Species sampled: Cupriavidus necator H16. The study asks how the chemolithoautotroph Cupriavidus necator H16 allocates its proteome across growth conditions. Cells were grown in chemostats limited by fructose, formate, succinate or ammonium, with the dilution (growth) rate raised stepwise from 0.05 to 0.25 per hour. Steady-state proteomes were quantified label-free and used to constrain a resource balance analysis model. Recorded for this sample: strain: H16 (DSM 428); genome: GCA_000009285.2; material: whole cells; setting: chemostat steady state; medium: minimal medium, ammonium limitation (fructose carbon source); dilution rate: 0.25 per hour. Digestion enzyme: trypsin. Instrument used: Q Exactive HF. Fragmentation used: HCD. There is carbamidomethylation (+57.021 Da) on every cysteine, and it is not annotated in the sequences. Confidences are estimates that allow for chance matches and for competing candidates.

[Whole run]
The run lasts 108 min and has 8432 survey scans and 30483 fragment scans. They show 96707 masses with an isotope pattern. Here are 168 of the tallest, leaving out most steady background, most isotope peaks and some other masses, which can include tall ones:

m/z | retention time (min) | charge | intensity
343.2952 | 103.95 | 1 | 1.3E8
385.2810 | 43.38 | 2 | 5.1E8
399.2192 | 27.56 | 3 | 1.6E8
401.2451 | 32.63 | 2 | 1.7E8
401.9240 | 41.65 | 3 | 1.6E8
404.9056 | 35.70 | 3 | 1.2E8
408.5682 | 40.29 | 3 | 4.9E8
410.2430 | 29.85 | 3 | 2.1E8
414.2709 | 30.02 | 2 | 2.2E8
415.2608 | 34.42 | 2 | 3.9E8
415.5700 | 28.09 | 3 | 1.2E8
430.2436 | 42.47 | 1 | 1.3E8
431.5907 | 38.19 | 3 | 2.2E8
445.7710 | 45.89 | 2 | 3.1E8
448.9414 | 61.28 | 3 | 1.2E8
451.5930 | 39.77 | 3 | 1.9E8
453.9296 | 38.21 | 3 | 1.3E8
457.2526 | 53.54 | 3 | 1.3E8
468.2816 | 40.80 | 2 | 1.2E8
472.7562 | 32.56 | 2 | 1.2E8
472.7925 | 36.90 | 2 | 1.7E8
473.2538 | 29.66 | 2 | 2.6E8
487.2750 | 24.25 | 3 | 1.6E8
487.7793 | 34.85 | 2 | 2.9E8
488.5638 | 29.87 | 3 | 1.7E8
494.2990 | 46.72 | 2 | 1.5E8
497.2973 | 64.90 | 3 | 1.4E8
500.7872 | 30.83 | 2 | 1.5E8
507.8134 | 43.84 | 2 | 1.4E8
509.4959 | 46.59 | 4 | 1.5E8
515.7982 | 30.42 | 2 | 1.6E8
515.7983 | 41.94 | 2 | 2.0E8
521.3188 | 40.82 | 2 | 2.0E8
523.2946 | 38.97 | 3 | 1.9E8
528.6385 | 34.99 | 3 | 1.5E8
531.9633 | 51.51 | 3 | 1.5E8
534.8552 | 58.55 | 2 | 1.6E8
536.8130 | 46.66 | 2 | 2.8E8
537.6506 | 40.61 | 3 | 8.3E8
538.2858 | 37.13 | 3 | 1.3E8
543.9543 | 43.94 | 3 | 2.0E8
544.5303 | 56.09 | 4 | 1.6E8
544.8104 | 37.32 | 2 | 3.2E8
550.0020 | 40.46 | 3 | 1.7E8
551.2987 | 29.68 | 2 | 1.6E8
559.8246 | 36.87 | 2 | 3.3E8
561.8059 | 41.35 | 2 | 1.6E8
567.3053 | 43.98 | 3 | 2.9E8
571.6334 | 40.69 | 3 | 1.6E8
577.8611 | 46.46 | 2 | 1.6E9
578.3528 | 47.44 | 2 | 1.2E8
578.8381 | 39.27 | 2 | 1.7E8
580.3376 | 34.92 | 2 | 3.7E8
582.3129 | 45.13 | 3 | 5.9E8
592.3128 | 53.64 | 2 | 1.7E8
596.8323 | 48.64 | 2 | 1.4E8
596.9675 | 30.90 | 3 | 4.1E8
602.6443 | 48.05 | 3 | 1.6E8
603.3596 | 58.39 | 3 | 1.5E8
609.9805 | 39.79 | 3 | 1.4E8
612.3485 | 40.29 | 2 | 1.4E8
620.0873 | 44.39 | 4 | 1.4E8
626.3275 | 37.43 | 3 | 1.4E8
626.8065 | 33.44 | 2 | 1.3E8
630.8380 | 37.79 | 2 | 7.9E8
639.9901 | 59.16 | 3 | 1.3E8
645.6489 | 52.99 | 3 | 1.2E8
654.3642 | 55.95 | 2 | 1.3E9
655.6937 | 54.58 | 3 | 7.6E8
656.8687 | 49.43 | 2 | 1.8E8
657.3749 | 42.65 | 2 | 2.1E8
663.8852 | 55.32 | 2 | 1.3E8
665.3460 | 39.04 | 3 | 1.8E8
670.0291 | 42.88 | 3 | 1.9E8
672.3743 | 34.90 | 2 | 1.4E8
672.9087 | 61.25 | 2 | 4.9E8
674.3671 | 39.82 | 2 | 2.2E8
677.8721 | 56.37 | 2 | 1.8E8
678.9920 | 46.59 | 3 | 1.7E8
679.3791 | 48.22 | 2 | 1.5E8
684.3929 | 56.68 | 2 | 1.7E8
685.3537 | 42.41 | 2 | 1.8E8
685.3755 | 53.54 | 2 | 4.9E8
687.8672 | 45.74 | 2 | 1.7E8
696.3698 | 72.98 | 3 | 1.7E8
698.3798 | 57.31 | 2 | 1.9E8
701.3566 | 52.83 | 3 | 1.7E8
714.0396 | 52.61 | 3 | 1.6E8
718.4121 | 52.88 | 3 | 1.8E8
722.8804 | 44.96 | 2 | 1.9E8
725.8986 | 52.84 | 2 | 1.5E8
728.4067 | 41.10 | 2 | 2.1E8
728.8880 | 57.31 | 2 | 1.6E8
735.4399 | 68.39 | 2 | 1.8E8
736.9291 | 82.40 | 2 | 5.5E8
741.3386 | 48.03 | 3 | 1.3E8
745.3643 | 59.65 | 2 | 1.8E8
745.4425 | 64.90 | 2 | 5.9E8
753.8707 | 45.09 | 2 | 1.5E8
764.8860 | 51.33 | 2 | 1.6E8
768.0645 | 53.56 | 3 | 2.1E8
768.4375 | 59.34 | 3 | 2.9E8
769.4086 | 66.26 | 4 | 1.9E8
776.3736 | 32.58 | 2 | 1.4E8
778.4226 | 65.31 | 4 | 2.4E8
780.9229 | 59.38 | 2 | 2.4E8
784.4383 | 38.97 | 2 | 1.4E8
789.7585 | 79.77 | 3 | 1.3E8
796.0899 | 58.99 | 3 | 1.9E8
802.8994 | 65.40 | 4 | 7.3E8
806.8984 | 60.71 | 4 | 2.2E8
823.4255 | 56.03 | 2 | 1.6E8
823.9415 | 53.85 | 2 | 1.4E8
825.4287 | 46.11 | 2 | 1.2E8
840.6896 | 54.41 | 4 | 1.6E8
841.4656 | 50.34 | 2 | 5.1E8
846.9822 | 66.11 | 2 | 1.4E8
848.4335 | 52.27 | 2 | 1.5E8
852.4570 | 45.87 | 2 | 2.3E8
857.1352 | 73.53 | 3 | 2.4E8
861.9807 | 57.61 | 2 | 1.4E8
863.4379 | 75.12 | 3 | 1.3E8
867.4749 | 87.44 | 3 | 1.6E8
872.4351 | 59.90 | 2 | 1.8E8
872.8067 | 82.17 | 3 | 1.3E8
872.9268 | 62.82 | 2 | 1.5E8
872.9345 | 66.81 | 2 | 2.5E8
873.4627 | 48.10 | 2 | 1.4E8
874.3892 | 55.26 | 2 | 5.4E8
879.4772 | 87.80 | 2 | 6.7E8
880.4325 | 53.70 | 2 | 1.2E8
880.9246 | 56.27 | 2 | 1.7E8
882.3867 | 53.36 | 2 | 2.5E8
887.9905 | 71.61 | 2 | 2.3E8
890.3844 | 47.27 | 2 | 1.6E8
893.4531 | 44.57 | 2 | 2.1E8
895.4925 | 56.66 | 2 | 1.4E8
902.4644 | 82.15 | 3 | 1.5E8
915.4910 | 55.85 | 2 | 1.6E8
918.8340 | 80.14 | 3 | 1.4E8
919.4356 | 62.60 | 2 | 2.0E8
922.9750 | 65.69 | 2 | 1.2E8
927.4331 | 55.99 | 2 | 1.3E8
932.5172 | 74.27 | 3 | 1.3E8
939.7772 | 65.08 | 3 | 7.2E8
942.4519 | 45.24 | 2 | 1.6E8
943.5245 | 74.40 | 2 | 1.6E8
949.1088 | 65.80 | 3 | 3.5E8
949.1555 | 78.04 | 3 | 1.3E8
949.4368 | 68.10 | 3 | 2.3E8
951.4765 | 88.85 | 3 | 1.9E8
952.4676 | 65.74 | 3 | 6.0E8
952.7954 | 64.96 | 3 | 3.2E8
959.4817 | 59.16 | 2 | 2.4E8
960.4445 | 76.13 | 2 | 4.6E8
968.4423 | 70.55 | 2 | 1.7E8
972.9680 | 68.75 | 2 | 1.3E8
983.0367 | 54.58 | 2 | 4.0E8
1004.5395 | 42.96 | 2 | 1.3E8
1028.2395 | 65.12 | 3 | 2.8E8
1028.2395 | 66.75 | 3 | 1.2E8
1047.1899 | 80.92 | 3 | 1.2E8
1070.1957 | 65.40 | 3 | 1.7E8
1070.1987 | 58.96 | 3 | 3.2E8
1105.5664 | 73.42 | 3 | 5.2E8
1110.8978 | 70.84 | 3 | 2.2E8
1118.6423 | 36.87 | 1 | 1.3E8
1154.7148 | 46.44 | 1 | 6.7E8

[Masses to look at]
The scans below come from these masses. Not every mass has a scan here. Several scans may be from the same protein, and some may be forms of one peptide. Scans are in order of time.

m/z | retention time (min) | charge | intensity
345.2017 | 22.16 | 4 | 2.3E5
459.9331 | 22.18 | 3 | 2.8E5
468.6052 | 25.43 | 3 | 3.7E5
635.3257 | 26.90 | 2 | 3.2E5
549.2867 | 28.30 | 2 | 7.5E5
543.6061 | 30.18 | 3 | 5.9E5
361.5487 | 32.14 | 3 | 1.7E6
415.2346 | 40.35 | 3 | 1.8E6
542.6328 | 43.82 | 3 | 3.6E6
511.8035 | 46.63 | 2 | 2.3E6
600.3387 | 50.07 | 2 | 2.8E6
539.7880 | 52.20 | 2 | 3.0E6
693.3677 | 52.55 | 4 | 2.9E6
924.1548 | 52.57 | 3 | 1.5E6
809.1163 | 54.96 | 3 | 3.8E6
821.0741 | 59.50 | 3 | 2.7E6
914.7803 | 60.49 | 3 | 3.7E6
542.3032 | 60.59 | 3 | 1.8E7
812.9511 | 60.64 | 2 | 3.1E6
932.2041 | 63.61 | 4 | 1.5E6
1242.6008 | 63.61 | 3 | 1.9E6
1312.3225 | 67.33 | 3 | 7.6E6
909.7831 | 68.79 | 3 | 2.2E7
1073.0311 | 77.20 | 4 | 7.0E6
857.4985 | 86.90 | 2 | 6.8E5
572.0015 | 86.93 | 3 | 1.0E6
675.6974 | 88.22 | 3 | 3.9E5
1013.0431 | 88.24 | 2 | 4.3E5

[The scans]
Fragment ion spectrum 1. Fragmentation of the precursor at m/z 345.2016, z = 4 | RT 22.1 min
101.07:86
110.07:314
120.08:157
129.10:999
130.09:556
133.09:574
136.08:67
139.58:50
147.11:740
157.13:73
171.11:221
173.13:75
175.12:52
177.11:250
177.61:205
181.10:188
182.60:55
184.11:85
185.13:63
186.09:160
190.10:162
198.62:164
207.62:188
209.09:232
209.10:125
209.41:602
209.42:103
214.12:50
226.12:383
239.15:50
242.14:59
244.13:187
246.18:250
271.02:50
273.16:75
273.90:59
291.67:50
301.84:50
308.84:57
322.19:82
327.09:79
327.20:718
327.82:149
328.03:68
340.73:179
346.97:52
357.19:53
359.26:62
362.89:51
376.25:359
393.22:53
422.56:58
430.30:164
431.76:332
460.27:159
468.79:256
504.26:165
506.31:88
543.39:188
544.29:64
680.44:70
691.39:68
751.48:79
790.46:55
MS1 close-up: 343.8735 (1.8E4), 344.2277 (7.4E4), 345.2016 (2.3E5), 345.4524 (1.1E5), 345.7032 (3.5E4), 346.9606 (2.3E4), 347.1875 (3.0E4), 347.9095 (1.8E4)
Matched peaks:
147.11 → y1
246.18 → y2
359.26 → y3
430.30 → y4
543.39 → y5
680.44 → y6
340.73 → y6²⁺
751.48 → y7
376.25 → y7²⁺
468.79 → y9²⁺
244.13 → b2
129.10 → y1-H2O
130.09 → y1-NH3
431.76 → y8-NH3²⁺
460.27 → y9-NH3²⁺
226.12 → b2-H2O
322.19 → int AHL
327.20 → int KPT
393.22 → int AHLA
101.07 → Q immonium
110.07 → H immonium
Interpretation: DKPTGQAHLALVK (0.99)

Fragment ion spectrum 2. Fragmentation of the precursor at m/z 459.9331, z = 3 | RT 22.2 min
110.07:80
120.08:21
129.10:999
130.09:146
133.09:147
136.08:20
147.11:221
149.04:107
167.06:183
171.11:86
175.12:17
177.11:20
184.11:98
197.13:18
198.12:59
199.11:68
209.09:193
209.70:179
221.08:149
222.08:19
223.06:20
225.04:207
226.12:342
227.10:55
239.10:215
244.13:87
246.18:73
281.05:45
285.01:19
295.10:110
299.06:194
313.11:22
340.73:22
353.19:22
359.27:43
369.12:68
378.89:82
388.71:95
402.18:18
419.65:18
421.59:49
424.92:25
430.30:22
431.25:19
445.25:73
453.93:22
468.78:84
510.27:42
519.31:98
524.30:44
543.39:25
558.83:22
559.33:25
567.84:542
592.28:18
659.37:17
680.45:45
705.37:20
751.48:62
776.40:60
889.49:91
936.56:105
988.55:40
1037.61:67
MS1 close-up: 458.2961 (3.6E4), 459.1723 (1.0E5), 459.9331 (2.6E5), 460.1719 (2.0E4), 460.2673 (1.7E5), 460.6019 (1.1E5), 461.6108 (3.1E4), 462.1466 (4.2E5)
Same neutral mass as scan 1, at another charge and at about the same time. Recurring here: scan 1's y2, y3, y4, y5, y6, y6²⁺, y7 and y9²⁺.
Matched peaks:
147.11 → y1
246.18 → y2
359.27 → y3
430.30 → y4
543.39 → y5
680.45 → y6
340.73 → y6²⁺
751.48 → y7
936.56 → y9
468.78 → y9²⁺
1037.61 → y10
519.31 → y10²⁺
567.84 → y11²⁺
378.89 → y11³⁺
421.59 → y12³⁺
244.13 → b2
510.27 → b10²⁺
129.10 → y1-H2O
130.09 → y1-NH3
558.83 → y11-H2O²⁺
226.12 → b2-H2O
227.10 → b2-NH3
453.93 → precursor-H2O³⁺
592.28 → int PTGQAH
110.07 → H immonium
559.33 → y11-H2O²⁺ isotope
Interpretation: DKPTGQAHLALVK (0.99)

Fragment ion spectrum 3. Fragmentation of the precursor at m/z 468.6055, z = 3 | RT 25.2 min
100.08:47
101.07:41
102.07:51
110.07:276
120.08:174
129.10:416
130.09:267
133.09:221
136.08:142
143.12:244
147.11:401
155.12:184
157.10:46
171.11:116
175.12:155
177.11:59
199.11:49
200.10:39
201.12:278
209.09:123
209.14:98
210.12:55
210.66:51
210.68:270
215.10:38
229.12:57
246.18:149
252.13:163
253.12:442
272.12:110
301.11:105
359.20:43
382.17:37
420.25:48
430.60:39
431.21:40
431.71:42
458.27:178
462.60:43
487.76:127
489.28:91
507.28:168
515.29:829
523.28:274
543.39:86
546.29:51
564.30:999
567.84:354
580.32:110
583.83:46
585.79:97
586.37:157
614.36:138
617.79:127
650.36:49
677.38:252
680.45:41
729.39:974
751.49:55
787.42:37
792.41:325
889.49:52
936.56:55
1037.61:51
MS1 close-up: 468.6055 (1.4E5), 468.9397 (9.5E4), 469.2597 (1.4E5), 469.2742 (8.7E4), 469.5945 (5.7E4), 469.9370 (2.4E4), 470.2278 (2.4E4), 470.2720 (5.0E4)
Against scan 2, the neutral mass is about 26.02 Da heavier. Shared peaks include scan 2's y1, y2, y5, y6, y7, y9, y10 and y11²⁺. Shifted by that mass, divided by the ion's charge: scan 2's b10²⁺ to 523.28.
Matched peaks:
147.11 → y1
246.18 → y2
543.39 → y5
680.45 → y6
751.49 → y7
936.56 → y9
1037.61 → y10
567.84 → y11²⁺
431.21 → b8²⁺
487.76 → b9²⁺
523.28 → b10²⁺
129.10 → y1-H2O
130.09 → y1-NH3
252.13 → b2-H2O
253.12 → b2-NH3
462.60 → precursor-H2O³⁺
101.07 → Q immonium
110.07 → H immonium
431.71 → b8²⁺ isotope
Interpretation: [Delta:H(2)C(2)]-DKPTGQAHLALVK (0.70); or anything else (0.30)

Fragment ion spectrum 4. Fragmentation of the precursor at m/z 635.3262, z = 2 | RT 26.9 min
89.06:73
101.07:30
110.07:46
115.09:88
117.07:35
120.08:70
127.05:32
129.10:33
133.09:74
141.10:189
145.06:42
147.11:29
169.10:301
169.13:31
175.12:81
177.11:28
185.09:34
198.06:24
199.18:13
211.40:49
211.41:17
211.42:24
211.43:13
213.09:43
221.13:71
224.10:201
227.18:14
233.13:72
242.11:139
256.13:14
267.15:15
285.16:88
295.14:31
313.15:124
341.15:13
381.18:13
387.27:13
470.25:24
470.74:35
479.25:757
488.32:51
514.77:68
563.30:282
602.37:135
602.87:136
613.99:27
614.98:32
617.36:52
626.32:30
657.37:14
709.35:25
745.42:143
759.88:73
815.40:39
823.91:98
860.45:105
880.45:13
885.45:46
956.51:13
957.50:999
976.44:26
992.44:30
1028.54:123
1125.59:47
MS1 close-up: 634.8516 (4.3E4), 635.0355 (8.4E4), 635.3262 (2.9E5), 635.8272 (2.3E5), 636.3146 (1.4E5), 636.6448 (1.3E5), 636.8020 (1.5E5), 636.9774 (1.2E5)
Matched peaks:
175.12 → y1
387.27 → y3
488.32 → y4
617.36 → y5
745.42 → y6
860.45 → y7
957.50 → y8
479.25 → y8²⁺
1028.54 → y9
514.77 → y9²⁺
1125.59 → y10
563.30 → y10²⁺
145.06 → b2
242.11 → b3
313.15 → b4
470.25 → y8-H2O²⁺
470.74 → y8-NH3²⁺
127.05 → b2-H2O
224.10 → b3-H2O
295.14 → b4-H2O
117.07 → a2
285.16 → a4
626.32 → precursor-H2O²⁺
141.10 → int PA-CO
169.10 → int PA
185.09 → int SP
213.09 → int PD
256.13 → int SPA
341.15 → int PDQ
381.18 → int PAPD
101.07 → Q immonium
Interpretation: GSPAPDQETLVR (0.99)

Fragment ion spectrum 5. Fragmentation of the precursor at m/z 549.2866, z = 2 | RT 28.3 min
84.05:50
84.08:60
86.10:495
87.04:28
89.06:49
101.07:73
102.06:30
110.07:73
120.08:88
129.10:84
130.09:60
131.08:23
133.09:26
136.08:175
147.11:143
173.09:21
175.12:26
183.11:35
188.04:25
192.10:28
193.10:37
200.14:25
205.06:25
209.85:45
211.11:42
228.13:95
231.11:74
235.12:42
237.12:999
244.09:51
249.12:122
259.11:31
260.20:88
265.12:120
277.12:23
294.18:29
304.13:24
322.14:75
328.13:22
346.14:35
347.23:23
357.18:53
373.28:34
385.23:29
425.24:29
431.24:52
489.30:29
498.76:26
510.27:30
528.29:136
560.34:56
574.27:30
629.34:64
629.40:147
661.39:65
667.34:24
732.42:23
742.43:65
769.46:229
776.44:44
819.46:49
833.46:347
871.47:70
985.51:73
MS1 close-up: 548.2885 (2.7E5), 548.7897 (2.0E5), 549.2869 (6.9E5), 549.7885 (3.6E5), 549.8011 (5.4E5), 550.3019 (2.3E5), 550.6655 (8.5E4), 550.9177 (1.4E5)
Matched peaks:
147.11 → y1
260.20 → y2
373.28 → y3
629.40 → y6
776.44 → y7
833.46 → y8
498.76 → y9²⁺
265.12 → b2
322.14 → b3
129.10 → y1-H2O
130.09 → y1-NH3
769.46 → y8-CH4SO
304.13 → b3-H2O
237.12 → a2
205.06 → int GM[Oxidation]
84.05 → Q-NH3 immonium
84.08 → K-NH3 immonium
86.10 → L/I immonium
101.07 → Q immonium
136.08 → Y immonium
Interpretation: TYGM[Oxidation]GAQILK (0.99)
Likely co-fragmented peptide: EFSATAAATVK, charge 2, m/z 548.29; its peaks: b2 277.12, y3 347.23, y5 489.30, y6 560.34, y7 661.39, y8 732.42, y9 819.46

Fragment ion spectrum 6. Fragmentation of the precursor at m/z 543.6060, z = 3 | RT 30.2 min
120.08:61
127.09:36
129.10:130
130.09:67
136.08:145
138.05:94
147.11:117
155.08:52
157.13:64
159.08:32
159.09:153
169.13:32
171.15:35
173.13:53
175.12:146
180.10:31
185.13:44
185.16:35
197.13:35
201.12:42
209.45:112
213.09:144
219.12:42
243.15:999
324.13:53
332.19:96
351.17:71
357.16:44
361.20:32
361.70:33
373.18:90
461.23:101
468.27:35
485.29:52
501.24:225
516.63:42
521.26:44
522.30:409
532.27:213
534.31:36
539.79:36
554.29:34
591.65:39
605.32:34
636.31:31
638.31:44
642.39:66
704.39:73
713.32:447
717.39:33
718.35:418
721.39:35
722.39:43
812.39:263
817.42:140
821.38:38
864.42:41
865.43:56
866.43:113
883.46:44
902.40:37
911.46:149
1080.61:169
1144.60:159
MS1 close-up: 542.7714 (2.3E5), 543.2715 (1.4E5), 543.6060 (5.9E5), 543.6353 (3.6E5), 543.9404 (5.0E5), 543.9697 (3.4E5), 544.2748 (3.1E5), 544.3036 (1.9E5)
Matched peaks:
147.11 → y1
332.19 → y4
461.23 → y5
532.27 → y6
718.35 → y7
817.42 → y8
373.18 → b3
501.24 → b4
713.32 → b6
357.16 → b6²⁺
812.39 → b7
911.46 → b8
129.10 → y1-H2O
130.09 → y1-NH3
201.12 → y2-NH3
351.17 → y7-NH3²⁺
883.46 → a8
159.09 → W immonium
Interpretation: RTDQPDVVWAEGGAK (0.99)

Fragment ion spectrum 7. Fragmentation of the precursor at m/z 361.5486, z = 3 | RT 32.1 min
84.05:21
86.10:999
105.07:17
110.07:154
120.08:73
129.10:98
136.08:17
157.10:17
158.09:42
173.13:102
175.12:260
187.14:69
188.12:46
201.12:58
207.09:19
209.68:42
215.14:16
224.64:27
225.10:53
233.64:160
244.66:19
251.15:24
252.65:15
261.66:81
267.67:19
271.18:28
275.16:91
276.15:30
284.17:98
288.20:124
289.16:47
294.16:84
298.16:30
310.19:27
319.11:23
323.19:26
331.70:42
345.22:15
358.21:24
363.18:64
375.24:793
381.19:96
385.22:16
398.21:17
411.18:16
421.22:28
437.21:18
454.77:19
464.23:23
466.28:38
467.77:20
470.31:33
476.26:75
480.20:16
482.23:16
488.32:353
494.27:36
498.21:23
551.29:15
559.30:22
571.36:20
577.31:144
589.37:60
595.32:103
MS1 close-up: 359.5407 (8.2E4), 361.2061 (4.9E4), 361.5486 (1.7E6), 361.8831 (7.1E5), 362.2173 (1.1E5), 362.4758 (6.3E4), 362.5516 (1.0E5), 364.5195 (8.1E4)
Matched peaks:
175.12 → y1
288.20 → y2
375.24 → y3
188.12 → y3²⁺
488.32 → y4
244.66 → y4²⁺
589.37 → y5
157.10 → b2
294.16 → b3
381.19 → b4
494.27 → b5
595.32 → b6
298.16 → b6²⁺
158.09 → y1-NH3
271.18 → y2-NH3
358.21 → y3-NH3
470.31 → y4-H2O
571.36 → y5-H2O
276.15 → b3-H2O
363.18 → b4-H2O
476.26 → b5-H2O
577.31 → b6-H2O
289.16 → b6-H2O²⁺
129.10 → a2
466.28 → a5
173.13 → int SI-CO
187.14 → int IT-CO
201.12 → int SI
207.09 → int HS-H2O
215.14 → int IT
225.10 → int HS
86.10 → L/I immonium
110.07 → H immonium
Interpretation: GVHSITLSLR (0.99)

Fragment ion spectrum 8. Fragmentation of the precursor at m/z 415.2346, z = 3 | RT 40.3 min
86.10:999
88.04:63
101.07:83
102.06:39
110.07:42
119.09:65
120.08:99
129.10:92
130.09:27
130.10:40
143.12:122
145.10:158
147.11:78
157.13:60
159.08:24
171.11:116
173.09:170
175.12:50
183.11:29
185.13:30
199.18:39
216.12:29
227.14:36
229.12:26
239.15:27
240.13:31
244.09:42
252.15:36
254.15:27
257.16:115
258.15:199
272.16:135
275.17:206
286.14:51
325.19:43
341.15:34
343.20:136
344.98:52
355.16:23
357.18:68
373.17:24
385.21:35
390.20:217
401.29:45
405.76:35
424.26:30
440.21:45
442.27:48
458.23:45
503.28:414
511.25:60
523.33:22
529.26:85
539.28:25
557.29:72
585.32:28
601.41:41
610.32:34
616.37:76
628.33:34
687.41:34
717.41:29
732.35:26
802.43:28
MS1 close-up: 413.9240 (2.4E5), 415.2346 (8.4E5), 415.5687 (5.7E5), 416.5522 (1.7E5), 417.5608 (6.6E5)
Matched peaks: none made
Interpretation: unassigned

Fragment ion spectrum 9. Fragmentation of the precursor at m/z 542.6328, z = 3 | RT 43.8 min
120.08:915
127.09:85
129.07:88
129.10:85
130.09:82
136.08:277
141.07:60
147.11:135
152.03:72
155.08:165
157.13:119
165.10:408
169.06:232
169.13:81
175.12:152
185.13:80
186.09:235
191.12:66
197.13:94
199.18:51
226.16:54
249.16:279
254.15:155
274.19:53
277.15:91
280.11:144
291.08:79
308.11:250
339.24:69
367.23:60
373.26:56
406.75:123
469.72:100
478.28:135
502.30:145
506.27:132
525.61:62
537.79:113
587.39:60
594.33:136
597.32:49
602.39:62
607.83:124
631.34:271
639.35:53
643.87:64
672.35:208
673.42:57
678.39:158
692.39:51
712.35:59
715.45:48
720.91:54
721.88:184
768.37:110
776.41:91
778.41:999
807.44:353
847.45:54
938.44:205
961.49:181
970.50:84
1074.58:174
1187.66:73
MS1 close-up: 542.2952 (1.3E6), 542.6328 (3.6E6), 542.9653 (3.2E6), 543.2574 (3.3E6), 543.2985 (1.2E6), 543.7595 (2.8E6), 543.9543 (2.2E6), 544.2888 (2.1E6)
Matched peaks:
147.11 → y1
639.35 → y5
776.41 → y6
847.45 → y7
961.49 → y8
1074.58 → y9
537.79 → y9²⁺
1187.66 → y10
594.33 → y10²⁺
643.87 → y11²⁺
692.39 → y12²⁺
720.91 → y13²⁺
186.09 → b2
129.10 → y1-H2O
130.09 → y1-NH3
169.06 → b2-NH3
970.50 → b10-NH3
254.15 → int GPV
367.23 → int GPVI
120.08 → F immonium
Interpretation: GQGPVIINAHMTFLK (0.99)
Likely co-fragmented peptide: RSVYFDFDSYTVK, charge 3, m/z 542.93; its peaks: b4 506.27, y5 597.32, y6 712.35, b6 768.37

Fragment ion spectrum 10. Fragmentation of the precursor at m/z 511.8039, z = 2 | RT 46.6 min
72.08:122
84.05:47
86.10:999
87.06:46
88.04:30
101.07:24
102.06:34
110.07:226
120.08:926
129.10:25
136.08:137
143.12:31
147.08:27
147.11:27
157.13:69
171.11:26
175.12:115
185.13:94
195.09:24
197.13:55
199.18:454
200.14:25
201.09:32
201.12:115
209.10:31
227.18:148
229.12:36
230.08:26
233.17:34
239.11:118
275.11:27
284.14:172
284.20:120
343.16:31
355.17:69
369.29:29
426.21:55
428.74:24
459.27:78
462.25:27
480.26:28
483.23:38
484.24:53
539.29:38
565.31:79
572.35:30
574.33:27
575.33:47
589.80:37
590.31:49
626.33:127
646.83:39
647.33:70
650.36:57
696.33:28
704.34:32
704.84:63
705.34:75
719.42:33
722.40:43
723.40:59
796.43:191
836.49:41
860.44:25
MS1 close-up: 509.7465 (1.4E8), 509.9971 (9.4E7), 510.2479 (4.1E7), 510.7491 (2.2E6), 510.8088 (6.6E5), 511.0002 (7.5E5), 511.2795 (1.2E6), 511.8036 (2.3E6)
Matched peaks:
147.08 → y1
284.14 → y2
355.17 → y3
426.21 → y4
539.29 → y5
626.33 → y6
796.43 → y8
227.18 → b2
284.20 → b3
199.18 → a2
143.12 → int LG-CO
157.13 → int LA-CO
171.11 → int LG
185.13 → int LA
201.12 → int LS
209.10 → int AH
84.05 → Q-NH3 immonium
86.10 → L/I immonium
101.07 → Q immonium
110.07 → H immonium
Interpretation: LLGLSLAAHQ (0.99)

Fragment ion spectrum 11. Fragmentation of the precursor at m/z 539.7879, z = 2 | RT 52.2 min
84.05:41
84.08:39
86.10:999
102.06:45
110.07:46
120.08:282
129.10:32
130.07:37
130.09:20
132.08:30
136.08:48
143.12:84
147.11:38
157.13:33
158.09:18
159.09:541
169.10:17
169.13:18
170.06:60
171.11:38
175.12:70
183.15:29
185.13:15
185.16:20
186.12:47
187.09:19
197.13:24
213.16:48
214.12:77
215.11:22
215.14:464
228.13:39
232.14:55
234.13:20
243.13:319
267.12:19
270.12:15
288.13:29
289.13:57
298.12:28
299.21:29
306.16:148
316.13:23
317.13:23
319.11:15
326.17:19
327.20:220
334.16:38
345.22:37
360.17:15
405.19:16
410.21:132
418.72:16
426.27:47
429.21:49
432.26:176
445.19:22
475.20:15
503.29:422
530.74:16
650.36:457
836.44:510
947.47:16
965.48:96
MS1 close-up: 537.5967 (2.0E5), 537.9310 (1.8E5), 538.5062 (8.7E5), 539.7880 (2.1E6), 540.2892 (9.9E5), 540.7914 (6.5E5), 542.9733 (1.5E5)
Matched peaks:
175.12 → y1
232.14 → y2
345.22 → y3
432.26 → y4
503.29 → y5
650.36 → y6
836.44 → y7
418.72 → y7²⁺
965.48 → y8
243.13 → b2
429.21 → b3
158.09 → y1-NH3
215.11 → y2-NH3
410.21 → y7-NH3²⁺
947.47 → y8-H2O
215.14 → a2
143.12 → int LG-CO
171.11 → int LG
288.13 → int EW-CO
298.12 → int EW-H2O
306.16 → int WF-CO
316.13 → int EW
334.16 → int WF
405.19 → int WFA
84.05 → E-H2O immonium
86.10 → L/I immonium
102.06 → E immonium
120.08 → F immonium
159.09 → W immonium
Interpretation: IEWFASLGR (0.99)

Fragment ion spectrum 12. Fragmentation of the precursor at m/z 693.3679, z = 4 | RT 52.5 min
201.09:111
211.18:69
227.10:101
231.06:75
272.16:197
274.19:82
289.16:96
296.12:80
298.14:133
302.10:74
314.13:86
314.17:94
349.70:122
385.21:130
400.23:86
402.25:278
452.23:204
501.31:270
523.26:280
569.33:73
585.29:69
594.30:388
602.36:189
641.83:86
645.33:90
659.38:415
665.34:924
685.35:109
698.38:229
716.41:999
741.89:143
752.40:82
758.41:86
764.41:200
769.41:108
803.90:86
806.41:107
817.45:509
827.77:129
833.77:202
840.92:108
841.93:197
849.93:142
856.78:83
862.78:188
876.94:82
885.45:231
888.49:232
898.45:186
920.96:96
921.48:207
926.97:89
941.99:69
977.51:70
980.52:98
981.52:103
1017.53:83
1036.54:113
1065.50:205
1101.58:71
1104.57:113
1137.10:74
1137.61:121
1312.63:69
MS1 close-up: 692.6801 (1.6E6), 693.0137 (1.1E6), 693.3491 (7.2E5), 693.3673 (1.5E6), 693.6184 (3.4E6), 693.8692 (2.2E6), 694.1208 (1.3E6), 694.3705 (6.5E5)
Matched peaks:
274.19 → y2
402.25 → y3
501.31 → y4
602.36 → y5
659.38 → y6
716.41 → y7
817.45 → y8
888.49 → y9
1017.53 → y10
1104.57 → y11
803.90 → y15²⁺
1101.58 → y20²⁺
1137.10 → y21²⁺
758.41 → y21³⁺
833.77 → y23³⁺
862.78 → y24³⁺
272.16 → b3
941.99 → b17²⁺
977.51 → b18²⁺
349.70 → y7-H2O²⁺
400.23 → y8-H2O²⁺
1036.54 → y19-NH3²⁺
201.09 → int EA
227.10 → int PE
296.12 → int SPE-H2O
298.14 → int PEA
314.13 → int SPE
314.17 → int EAL
1137.61 → y21²⁺ isotope
Interpretation: IASPEALQQLLHHDLSEATGGTVQVR (0.99)

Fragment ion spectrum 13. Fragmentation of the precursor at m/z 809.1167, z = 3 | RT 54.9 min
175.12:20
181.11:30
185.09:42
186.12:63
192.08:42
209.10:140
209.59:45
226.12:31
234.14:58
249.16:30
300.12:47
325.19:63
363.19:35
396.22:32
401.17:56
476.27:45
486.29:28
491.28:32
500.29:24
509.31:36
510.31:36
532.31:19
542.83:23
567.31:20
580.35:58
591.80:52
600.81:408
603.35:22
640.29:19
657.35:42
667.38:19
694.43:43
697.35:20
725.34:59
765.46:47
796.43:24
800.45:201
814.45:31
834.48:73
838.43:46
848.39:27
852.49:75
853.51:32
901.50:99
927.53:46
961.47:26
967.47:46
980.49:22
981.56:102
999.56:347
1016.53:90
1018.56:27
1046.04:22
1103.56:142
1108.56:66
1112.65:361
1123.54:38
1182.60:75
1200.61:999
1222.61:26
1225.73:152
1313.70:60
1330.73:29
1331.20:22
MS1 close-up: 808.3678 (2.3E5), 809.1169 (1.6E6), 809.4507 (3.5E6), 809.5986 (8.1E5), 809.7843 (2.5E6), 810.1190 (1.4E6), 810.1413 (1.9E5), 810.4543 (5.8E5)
Matched peaks:
234.14 → y2
363.19 → y3
476.27 → y4
800.45 → y7
901.50 → y8
1016.53 → y9
1103.56 → y10
1200.61 → y11
600.81 → y11²⁺
1313.70 → y12
657.35 → y12²⁺
186.12 → b2
510.31 → b5
694.43 → b7
765.46 → b8
852.49 → b9
999.56 → b10
500.29 → b10²⁺
1112.65 → b11
1225.73 → b12
1182.60 → y11-H2O
591.80 → y11-H2O²⁺
834.48 → b9-H2O
981.56 → b10-H2O
491.28 → b10-H2O²⁺
185.09 → int PS
226.12 → int PQ
300.12 → int PSD
325.19 → int PQV
396.22 → int PQVA
401.17 → int PSDT
509.31 → int PQVAL
567.31 → int PNIIE
580.35 → int PQVALA
Interpretation: GKPQVALASFIIPSDTPNIIESK (0.99)

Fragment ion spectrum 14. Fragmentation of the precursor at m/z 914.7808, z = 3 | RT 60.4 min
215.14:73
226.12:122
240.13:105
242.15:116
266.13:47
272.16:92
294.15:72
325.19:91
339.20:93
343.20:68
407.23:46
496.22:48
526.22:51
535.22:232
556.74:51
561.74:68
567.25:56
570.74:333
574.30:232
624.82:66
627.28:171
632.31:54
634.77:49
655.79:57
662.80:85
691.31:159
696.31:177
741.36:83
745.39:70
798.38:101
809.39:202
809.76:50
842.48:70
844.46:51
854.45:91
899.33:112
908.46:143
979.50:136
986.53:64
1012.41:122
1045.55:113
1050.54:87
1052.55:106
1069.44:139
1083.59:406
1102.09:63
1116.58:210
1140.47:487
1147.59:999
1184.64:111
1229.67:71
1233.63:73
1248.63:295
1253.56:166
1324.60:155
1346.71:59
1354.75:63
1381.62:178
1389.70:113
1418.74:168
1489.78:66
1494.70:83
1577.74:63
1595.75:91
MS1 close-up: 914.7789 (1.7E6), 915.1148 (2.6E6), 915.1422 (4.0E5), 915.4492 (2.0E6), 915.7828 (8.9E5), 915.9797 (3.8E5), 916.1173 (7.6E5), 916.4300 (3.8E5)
Matched peaks:
294.15 → y2
407.23 → y3
696.31 → y5
809.39 → y6
908.46 → y7
979.50 → y8
1050.54 → y9
1147.59 → y10
574.30 → y10²⁺
1248.63 → y11
624.82 → y11²⁺
1418.74 → y13
1489.78 → y14
745.39 → y14²⁺
266.13 → b3
496.22 → b5
567.25 → b6
899.33 → b9
1012.41 → b10
1069.44 → b11
535.22 → b11²⁺
1140.47 → b12
570.74 → b12²⁺
1253.56 → b13
627.28 → b13²⁺
1324.60 → b14
662.80 → b14²⁺
1381.62 → b15
691.31 → b15²⁺
1494.70 → b16
1595.75 → b17
798.38 → b17²⁺
632.31 → y5-CH4SO
844.46 → y7-CH4SO
986.53 → y9-CH4SO
1083.59 → y10-CH4SO
1184.64 → y11-CH4SO
526.22 → b11-H2O²⁺
561.74 → b12-H2O²⁺
1577.74 → b17-H2O
215.14 → int LT
240.13 → int PAA
242.15 → int LGA
272.16 → int GLT
339.20 → int PAAV
343.20 → int AGLT
Interpretation: AGHTEAGCDLGALAGLTPAAVICEIM[Oxidation]K (0.99)

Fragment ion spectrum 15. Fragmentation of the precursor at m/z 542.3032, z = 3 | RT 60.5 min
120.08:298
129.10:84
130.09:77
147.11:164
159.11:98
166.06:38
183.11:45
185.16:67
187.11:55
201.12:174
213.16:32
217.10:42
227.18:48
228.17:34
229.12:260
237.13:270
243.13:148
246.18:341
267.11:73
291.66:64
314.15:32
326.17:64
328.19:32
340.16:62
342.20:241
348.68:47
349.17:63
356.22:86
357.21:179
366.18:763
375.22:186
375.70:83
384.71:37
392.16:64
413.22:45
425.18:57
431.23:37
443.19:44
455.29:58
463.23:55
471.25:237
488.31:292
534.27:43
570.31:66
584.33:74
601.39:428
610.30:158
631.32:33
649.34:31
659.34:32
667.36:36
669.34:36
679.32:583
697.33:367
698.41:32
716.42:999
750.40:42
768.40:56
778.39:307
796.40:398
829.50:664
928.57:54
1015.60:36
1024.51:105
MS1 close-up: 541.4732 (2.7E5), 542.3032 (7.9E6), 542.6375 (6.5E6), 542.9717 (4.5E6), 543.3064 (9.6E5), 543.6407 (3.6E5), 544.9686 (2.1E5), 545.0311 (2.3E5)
Matched peaks:
147.11 → y1
246.18 → y2
375.22 → y3
488.31 → y4
601.39 → y5
716.42 → y6
829.50 → y7
928.57 → y8
1015.60 → y9
237.13 → b2
366.18 → b3
463.23 → b4
610.30 → b5
697.33 → b6
349.17 → b6²⁺
796.40 → b7
1024.51 → b9
129.10 → y1-H2O
130.09 → y1-NH3
228.17 → y2-H2O
357.21 → y3-H2O
698.41 → y6-H2O
679.32 → b6-H2O
340.16 → b6-H2O²⁺
778.39 → b7-H2O
669.34 → a6
768.40 → a7
159.11 → int SV-CO
185.16 → int VL-CO
187.11 → int SV
201.12 → int LD-CO
213.16 → int VL
227.18 → int LL
229.12 → int LD
243.13 → int LE
267.11 → int HE
328.19 → int VLD
342.20 → int LDL
356.22 → int LLE
431.23 → int PFSV
455.29 → int LDLL
471.25 → int DLLE
659.34 → int PFSVLD
120.08 → F immonium
Interpretation: VHEPFSVLDLLEVK (0.99)

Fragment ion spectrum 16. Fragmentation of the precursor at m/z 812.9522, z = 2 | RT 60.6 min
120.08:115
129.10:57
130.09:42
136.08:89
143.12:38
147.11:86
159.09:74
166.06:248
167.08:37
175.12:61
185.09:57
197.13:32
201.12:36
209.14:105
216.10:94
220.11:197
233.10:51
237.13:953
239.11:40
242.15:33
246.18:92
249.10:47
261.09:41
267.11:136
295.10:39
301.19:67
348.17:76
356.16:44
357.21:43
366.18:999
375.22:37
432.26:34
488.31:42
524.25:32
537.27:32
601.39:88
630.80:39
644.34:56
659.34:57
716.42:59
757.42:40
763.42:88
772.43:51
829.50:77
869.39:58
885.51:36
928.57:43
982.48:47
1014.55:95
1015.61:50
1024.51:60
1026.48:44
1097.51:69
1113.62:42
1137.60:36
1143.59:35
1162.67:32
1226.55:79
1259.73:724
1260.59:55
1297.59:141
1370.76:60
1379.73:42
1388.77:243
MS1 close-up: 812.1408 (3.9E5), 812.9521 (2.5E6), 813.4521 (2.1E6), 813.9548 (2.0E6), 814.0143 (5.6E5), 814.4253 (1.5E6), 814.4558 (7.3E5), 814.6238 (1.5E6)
Same neutral mass as scan 15, in a different charge state and at about the same time. Recurring here: that scan's y2, y3, y4, y5, y6, y7, y8 and y9.
Matched peaks:
147.11 → y1
246.18 → y2
375.22 → y3
488.31 → y4
601.39 → y5
716.42 → y6
829.50 → y7
928.57 → y8
1015.61 → y9
1162.67 → y10
1259.73 → y11
1388.77 → y12
763.42 → y13²⁺
237.13 → b2
366.18 → b3
1024.51 → b9
1137.60 → b10
1379.73 → b12
129.10 → y1-H2O
130.09 → y1-NH3
357.21 → y3-H2O
1370.76 → y12-H2O
348.17 → b3-H2O
209.14 → a2
239.11 → int HE-CO
249.10 → int HE-H2O
267.11 → int HE
659.34 → int PFSVLD
120.08 → F immonium
Interpretation: VHEPFSVLDLLEVK (0.99)
Likely co-fragmented peptide: TGGIAEDLTWEMFR, charge 2, m/z 813.38; its peaks: y1 175.12, b3 216.10, y6 869.39, y7 982.48, y8 1097.51, y9 1226.55, y10 1297.59

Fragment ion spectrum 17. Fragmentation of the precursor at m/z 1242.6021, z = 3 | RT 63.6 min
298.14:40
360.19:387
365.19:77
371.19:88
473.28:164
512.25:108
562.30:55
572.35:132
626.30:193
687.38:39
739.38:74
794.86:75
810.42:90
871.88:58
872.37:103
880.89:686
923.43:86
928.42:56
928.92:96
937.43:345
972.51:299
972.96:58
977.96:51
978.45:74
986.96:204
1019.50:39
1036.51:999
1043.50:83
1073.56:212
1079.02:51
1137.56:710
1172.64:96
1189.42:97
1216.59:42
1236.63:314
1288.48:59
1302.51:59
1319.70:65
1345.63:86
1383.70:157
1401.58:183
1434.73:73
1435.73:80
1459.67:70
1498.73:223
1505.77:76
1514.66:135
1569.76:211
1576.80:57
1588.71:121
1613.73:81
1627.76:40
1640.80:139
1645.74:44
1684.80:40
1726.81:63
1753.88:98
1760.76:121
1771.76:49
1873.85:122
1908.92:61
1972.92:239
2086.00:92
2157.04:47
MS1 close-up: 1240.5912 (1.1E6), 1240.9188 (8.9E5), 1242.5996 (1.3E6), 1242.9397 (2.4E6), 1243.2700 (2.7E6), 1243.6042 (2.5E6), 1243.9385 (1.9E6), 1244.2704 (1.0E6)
Matched peaks:
365.19 → y3
512.25 → y4
626.30 → y5
739.38 → y6
810.42 → y7
1036.51 → y9
1137.56 → y10
1236.63 → y11
1383.70 → y12
1498.73 → y13
1569.76 → y14
1640.80 → y15
1753.88 → y16
360.19 → b3
473.28 → b4
572.35 → b5
687.38 → b6
1216.59 → b10
1345.63 → b11
1459.67 → b12
1588.71 → b13
794.86 → b13²⁺
1645.74 → b14
1760.76 → b15
880.89 → b15²⁺
1873.85 → b16
937.43 → b16²⁺
1972.92 → b17
986.96 → b17²⁺
2086.00 → b18
1043.50 → b18²⁺
2157.04 → b19
1079.02 → b19²⁺
562.30 → y5-CH4SO
972.51 → y9-CH4SO
1073.56 → y10-CH4SO
1319.70 → y12-CH4SO
1434.73 → y13-CH4SO
1505.77 → y14-CH4SO
1576.80 → y15-CH4SO
871.88 → b15-H2O²⁺
872.37 → b15-NH3²⁺
928.42 → b16-H2O²⁺
928.92 → b16-NH3²⁺
1908.92 → b17-CH4SO
977.96 → b17-H2O²⁺
978.45 → b17-NH3²⁺
298.14 → int PEA
371.19 → int LAAD
1435.73 → y13-CH4SO isotope
Interpretation: M[Oxidation]VILVDEEDRENEGDLVLAADFVTPEAINFM[Oxidation]AK (0.99)

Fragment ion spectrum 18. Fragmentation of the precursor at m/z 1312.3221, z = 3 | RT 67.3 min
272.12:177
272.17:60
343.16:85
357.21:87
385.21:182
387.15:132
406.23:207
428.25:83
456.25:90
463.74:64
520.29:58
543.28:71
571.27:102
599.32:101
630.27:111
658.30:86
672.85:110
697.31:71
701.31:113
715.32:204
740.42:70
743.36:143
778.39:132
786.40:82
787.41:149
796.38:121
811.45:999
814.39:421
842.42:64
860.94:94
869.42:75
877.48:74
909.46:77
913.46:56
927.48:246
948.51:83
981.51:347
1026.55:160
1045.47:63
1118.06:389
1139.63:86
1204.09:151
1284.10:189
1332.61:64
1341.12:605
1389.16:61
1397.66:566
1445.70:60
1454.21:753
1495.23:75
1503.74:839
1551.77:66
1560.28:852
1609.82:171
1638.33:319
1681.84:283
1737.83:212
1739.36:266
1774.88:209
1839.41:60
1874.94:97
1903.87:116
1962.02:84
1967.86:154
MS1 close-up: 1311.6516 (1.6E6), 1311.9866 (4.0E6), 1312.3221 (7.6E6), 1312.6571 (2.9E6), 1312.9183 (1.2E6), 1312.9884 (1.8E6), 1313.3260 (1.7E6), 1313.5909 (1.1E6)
Matched peaks:
272.17 → y2
740.42 → y6
811.45 → y7
406.23 → y7²⁺
463.74 → y8²⁺
520.29 → y9²⁺
599.32 → y11²⁺
672.85 → y12²⁺
787.41 → y14²⁺
860.94 → y15²⁺
1962.02 → y17
981.51 → y17²⁺
1118.06 → y20²⁺
1204.09 → y22²⁺
1284.10 → y23²⁺
1341.12 → y24²⁺
1397.66 → y25²⁺
1454.21 → y26²⁺
1503.74 → y27²⁺
1560.28 → y28²⁺
1609.82 → y29²⁺
1638.33 → y30²⁺
1681.84 → y31²⁺
1739.36 → y32²⁺
1774.88 → y33²⁺
1839.41 → y34²⁺
385.21 → b4
456.25 → b5
571.27 → b6
658.30 → b7
715.32 → b8
814.39 → b9
927.48 → b10
1026.55 → b11
1139.63 → b12
1332.61 → y24-NH3²⁺
1389.16 → y25-NH3²⁺
1445.70 → y26-NH3²⁺
1495.23 → y27-NH3²⁺
1551.77 → y28-NH3²⁺
697.31 → b8-H2O
796.38 → b9-H2O
909.46 → b10-H2O
357.21 → a4
428.25 → a5
543.28 → a6
786.40 → a9
272.12 → int AEA
387.15 → int AEAD
Interpretation: AIAEADSGVIVLLNCGDSADQLFTQFSALDAPQSRPR as its M+2 isotope (0.99)

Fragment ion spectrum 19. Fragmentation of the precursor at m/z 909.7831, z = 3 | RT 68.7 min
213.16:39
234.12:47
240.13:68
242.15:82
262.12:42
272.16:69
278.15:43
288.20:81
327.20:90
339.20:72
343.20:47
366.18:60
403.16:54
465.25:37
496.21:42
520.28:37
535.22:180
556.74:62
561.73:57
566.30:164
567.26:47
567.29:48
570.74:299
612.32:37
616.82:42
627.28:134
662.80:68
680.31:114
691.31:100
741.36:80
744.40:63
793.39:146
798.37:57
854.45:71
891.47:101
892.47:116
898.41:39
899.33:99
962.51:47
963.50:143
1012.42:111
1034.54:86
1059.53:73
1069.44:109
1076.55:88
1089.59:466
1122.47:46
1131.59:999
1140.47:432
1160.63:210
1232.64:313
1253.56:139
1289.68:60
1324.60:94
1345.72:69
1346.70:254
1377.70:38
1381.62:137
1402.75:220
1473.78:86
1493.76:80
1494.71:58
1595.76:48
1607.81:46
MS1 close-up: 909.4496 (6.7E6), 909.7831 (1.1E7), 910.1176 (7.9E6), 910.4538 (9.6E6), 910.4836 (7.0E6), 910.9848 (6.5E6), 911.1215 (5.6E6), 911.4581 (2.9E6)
Matched peaks:
278.15 → y2
520.28 → y4
680.31 → y5
793.39 → y6
892.47 → y7
963.50 → y8
1034.54 → y9
1131.59 → y10
566.30 → y10²⁺
1232.64 → y11
616.82 → y11²⁺
1345.72 → y12
1402.75 → y13
1473.78 → y14
496.21 → b5
899.33 → b9
1012.42 → b10
1069.44 → b11
535.22 → b11²⁺
1140.47 → b12
570.74 → b12²⁺
1253.56 → b13
627.28 → b13²⁺
1324.60 → b14
662.80 → b14²⁺
1381.62 → b15
691.31 → b15²⁺
1494.71 → b16
1595.76 → b17
798.37 → b17²⁺
1122.47 → b12-H2O
561.73 → b12-H2O²⁺
213.16 → int VI
240.13 → int PAA
242.15 → int LGA
272.16 → int GLT
339.20 → int PAAV
343.20 → int AGLT
403.16 → int ICE
612.32 → int PAAVIC
Interpretation: AGHTEAGCDLGALAGLTPAAVICEIMK as its M+1 isotope (0.99)

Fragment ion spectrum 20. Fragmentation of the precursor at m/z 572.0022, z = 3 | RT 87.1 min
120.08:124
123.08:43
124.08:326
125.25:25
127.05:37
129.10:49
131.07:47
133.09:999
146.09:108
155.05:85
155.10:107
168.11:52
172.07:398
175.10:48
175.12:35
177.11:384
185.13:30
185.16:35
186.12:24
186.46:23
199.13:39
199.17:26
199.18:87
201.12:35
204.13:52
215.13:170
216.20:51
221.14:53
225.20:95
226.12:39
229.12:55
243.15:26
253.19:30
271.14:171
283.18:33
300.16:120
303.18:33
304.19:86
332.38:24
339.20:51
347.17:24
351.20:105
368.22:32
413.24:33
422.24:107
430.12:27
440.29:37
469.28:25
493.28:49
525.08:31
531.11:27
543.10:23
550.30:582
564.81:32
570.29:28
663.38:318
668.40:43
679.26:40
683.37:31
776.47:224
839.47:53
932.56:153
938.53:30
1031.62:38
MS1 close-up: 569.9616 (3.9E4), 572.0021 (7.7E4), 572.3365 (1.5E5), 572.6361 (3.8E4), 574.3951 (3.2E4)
Matched peaks:
204.13 → y2
351.20 → y3
422.24 → y4
493.28 → y5
550.30 → y6
663.38 → y7
776.47 → y8
932.56 → y10
1031.62 → y11
172.07 → b2
271.14 → b3
683.37 → b7
839.47 → b9
938.53 → b10
129.10 → y1-H2O
186.12 → y2-H2O
155.05 → b2-NH3
243.15 → a3
185.13 → int LA
201.12 → int ID-CO
229.12 → int ID
300.16 → int DLA
347.17 → int GAAF
413.24 → int IDLA
120.08 → F immonium
Interpretation: GNVIDLAVGVIIGAAFGK (0.99)

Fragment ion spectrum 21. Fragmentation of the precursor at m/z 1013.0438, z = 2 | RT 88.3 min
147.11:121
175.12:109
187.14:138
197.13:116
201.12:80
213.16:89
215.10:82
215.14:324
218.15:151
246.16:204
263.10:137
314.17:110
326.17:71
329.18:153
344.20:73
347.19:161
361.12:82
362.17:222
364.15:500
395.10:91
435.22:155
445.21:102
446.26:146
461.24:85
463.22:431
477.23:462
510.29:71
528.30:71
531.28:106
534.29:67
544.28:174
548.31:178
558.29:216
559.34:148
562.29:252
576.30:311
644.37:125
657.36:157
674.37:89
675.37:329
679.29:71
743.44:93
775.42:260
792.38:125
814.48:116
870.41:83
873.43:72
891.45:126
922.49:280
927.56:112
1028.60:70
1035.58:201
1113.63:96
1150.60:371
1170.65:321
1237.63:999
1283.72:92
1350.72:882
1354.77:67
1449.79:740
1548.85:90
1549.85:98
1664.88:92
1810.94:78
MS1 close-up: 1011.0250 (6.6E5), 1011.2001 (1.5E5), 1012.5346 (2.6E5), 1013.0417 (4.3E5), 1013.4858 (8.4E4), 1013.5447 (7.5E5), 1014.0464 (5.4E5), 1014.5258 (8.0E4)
Matched peaks:
147.11 → y1
218.15 → y2
347.19 → y3
446.26 → y4
559.34 → y5
674.37 → y6
775.42 → y7
922.49 → y8
1035.58 → y9
1150.60 → y10
1237.63 → y11
1350.72 → y12
1449.79 → y13
1548.85 → y14
1810.94 → y16
215.14 → b2
477.23 → b4
576.30 → b5
675.37 → b6
201.12 → y2-NH3
329.18 → y3-H2O
197.13 → b2-H2O
344.20 → b3-H2O
558.29 → b5-H2O
657.36 → b6-H2O
187.14 → a2
548.31 → a5
213.16 → int VL
215.10 → int DV
263.10 → int FD
314.17 → int DVV
362.17 → int FDV
364.15 → int TFD
461.24 → int FDVV
463.22 → int TFDV
1549.85 → y14 isotope
Interpretation: ITFDVVLSDLFTDLVEAK (0.99)

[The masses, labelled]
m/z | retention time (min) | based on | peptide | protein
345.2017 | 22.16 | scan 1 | DKPTGQAHLALVK | ribBA
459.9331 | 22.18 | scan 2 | DKPTGQAHLALVK | ribBA
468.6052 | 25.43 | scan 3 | [Delta:H(2)C(2)]-DKPTGQAHLALVK (uncertain) | ribBA, if the peptide is right
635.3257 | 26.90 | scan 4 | GSPAPDQETLVR | ribBA
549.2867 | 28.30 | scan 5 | TYGM[Oxidation]GAQILK | ribBA
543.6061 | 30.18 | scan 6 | RTDQPDVVWAEGGAK | Acyl-CoA thioesterase (Q0KC02)
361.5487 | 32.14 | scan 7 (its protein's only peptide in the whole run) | GVHSITLSLR | Hydroquinone meta cleavage dioxygenase (Q0K1B5) (rests on one peptide)
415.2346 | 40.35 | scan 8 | unknown | -
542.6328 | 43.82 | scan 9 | GQGPVIINAHMTFLK | Acyl-CoA thioesterase (Q0KC02)
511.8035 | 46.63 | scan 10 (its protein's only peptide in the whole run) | LLGLSLAAHQ | ABC transporter ATP-binding protein (Q0K9G9) (rests on one peptide)
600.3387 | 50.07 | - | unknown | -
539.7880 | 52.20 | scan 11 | IEWFASLGR | Acyl-CoA thioesterase (Q0KC02)
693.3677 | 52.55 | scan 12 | IASPEALQQLLHHDLSEATGGTVQVR | queF
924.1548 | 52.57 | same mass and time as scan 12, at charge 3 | IASPEALQQLLHHDLSEATGGTVQVR | queF
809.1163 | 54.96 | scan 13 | GKPQVALASFIIPSDTPNIIESK | queF
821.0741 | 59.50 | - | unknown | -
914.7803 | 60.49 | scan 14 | AGHTEAGCDLGALAGLTPAAVICEIM[Oxidation]K | ribBA
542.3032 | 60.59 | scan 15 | VHEPFSVLDLLEVK | ribBA
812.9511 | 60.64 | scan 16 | VHEPFSVLDLLEVK | ribBA
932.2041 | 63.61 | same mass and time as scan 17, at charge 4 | M[Oxidation]VILVDEEDRENEGDLVLAADFVTPEAINFM[Oxidation]AK | ribBA
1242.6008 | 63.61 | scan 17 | M[Oxidation]VILVDEEDRENEGDLVLAADFVTPEAINFM[Oxidation]AK | ribBA
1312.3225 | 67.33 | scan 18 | AIAEADSGVIVLLNCGDSADQLFTQFSALDAPQSRPR as its M+2 isotope | ribBA
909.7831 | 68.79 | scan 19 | AGHTEAGCDLGALAGLTPAAVICEIMK as its M+1 isotope | ribBA
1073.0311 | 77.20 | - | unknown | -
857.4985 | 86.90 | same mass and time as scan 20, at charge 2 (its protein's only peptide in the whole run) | GNVIDLAVGVIIGAAFGK | mscL (rests on one peptide)
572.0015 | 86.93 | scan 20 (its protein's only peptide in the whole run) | GNVIDLAVGVIIGAAFGK | mscL (rests on one peptide)
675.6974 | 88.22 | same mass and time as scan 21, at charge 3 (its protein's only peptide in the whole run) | ITFDVVLSDLFTDLVEAK | Transcriptional regulator, LysR-family (Q0JZZ2) (rests on one peptide)
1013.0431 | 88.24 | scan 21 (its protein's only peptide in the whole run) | ITFDVVLSDLFTDLVEAK | Transcriptional regulator, LysR-family (Q0JZZ2) (rests on one peptide)

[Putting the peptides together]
- Scans 1, 2, 4, 5, 14, 15, 16, 17, 18 and 19: 7 peptides of 3,4-dihydroxy-2-butanone 4-phosphate synthase (ribBA, Q0K7U0). These scans cover residues 60-92, 183-209, 270-308, 322-358 and 365-374 of its 411 residues. Scan 3 may belong here too.
- Scans 6, 9 and 11: 3 peptides of Acyl-CoA thioesterase (H16_A1329, Q0KC02). These scans cover residues 36-44, 51-65 and 95-109 of its 133 residues.
- Scans 12 and 13: 2 peptides of NADPH-dependent 7-cyano-7-deazaguanine reductase (queF, Q0KEJ5). These scans cover residues 64-86 and 100-125 of its 277 residues.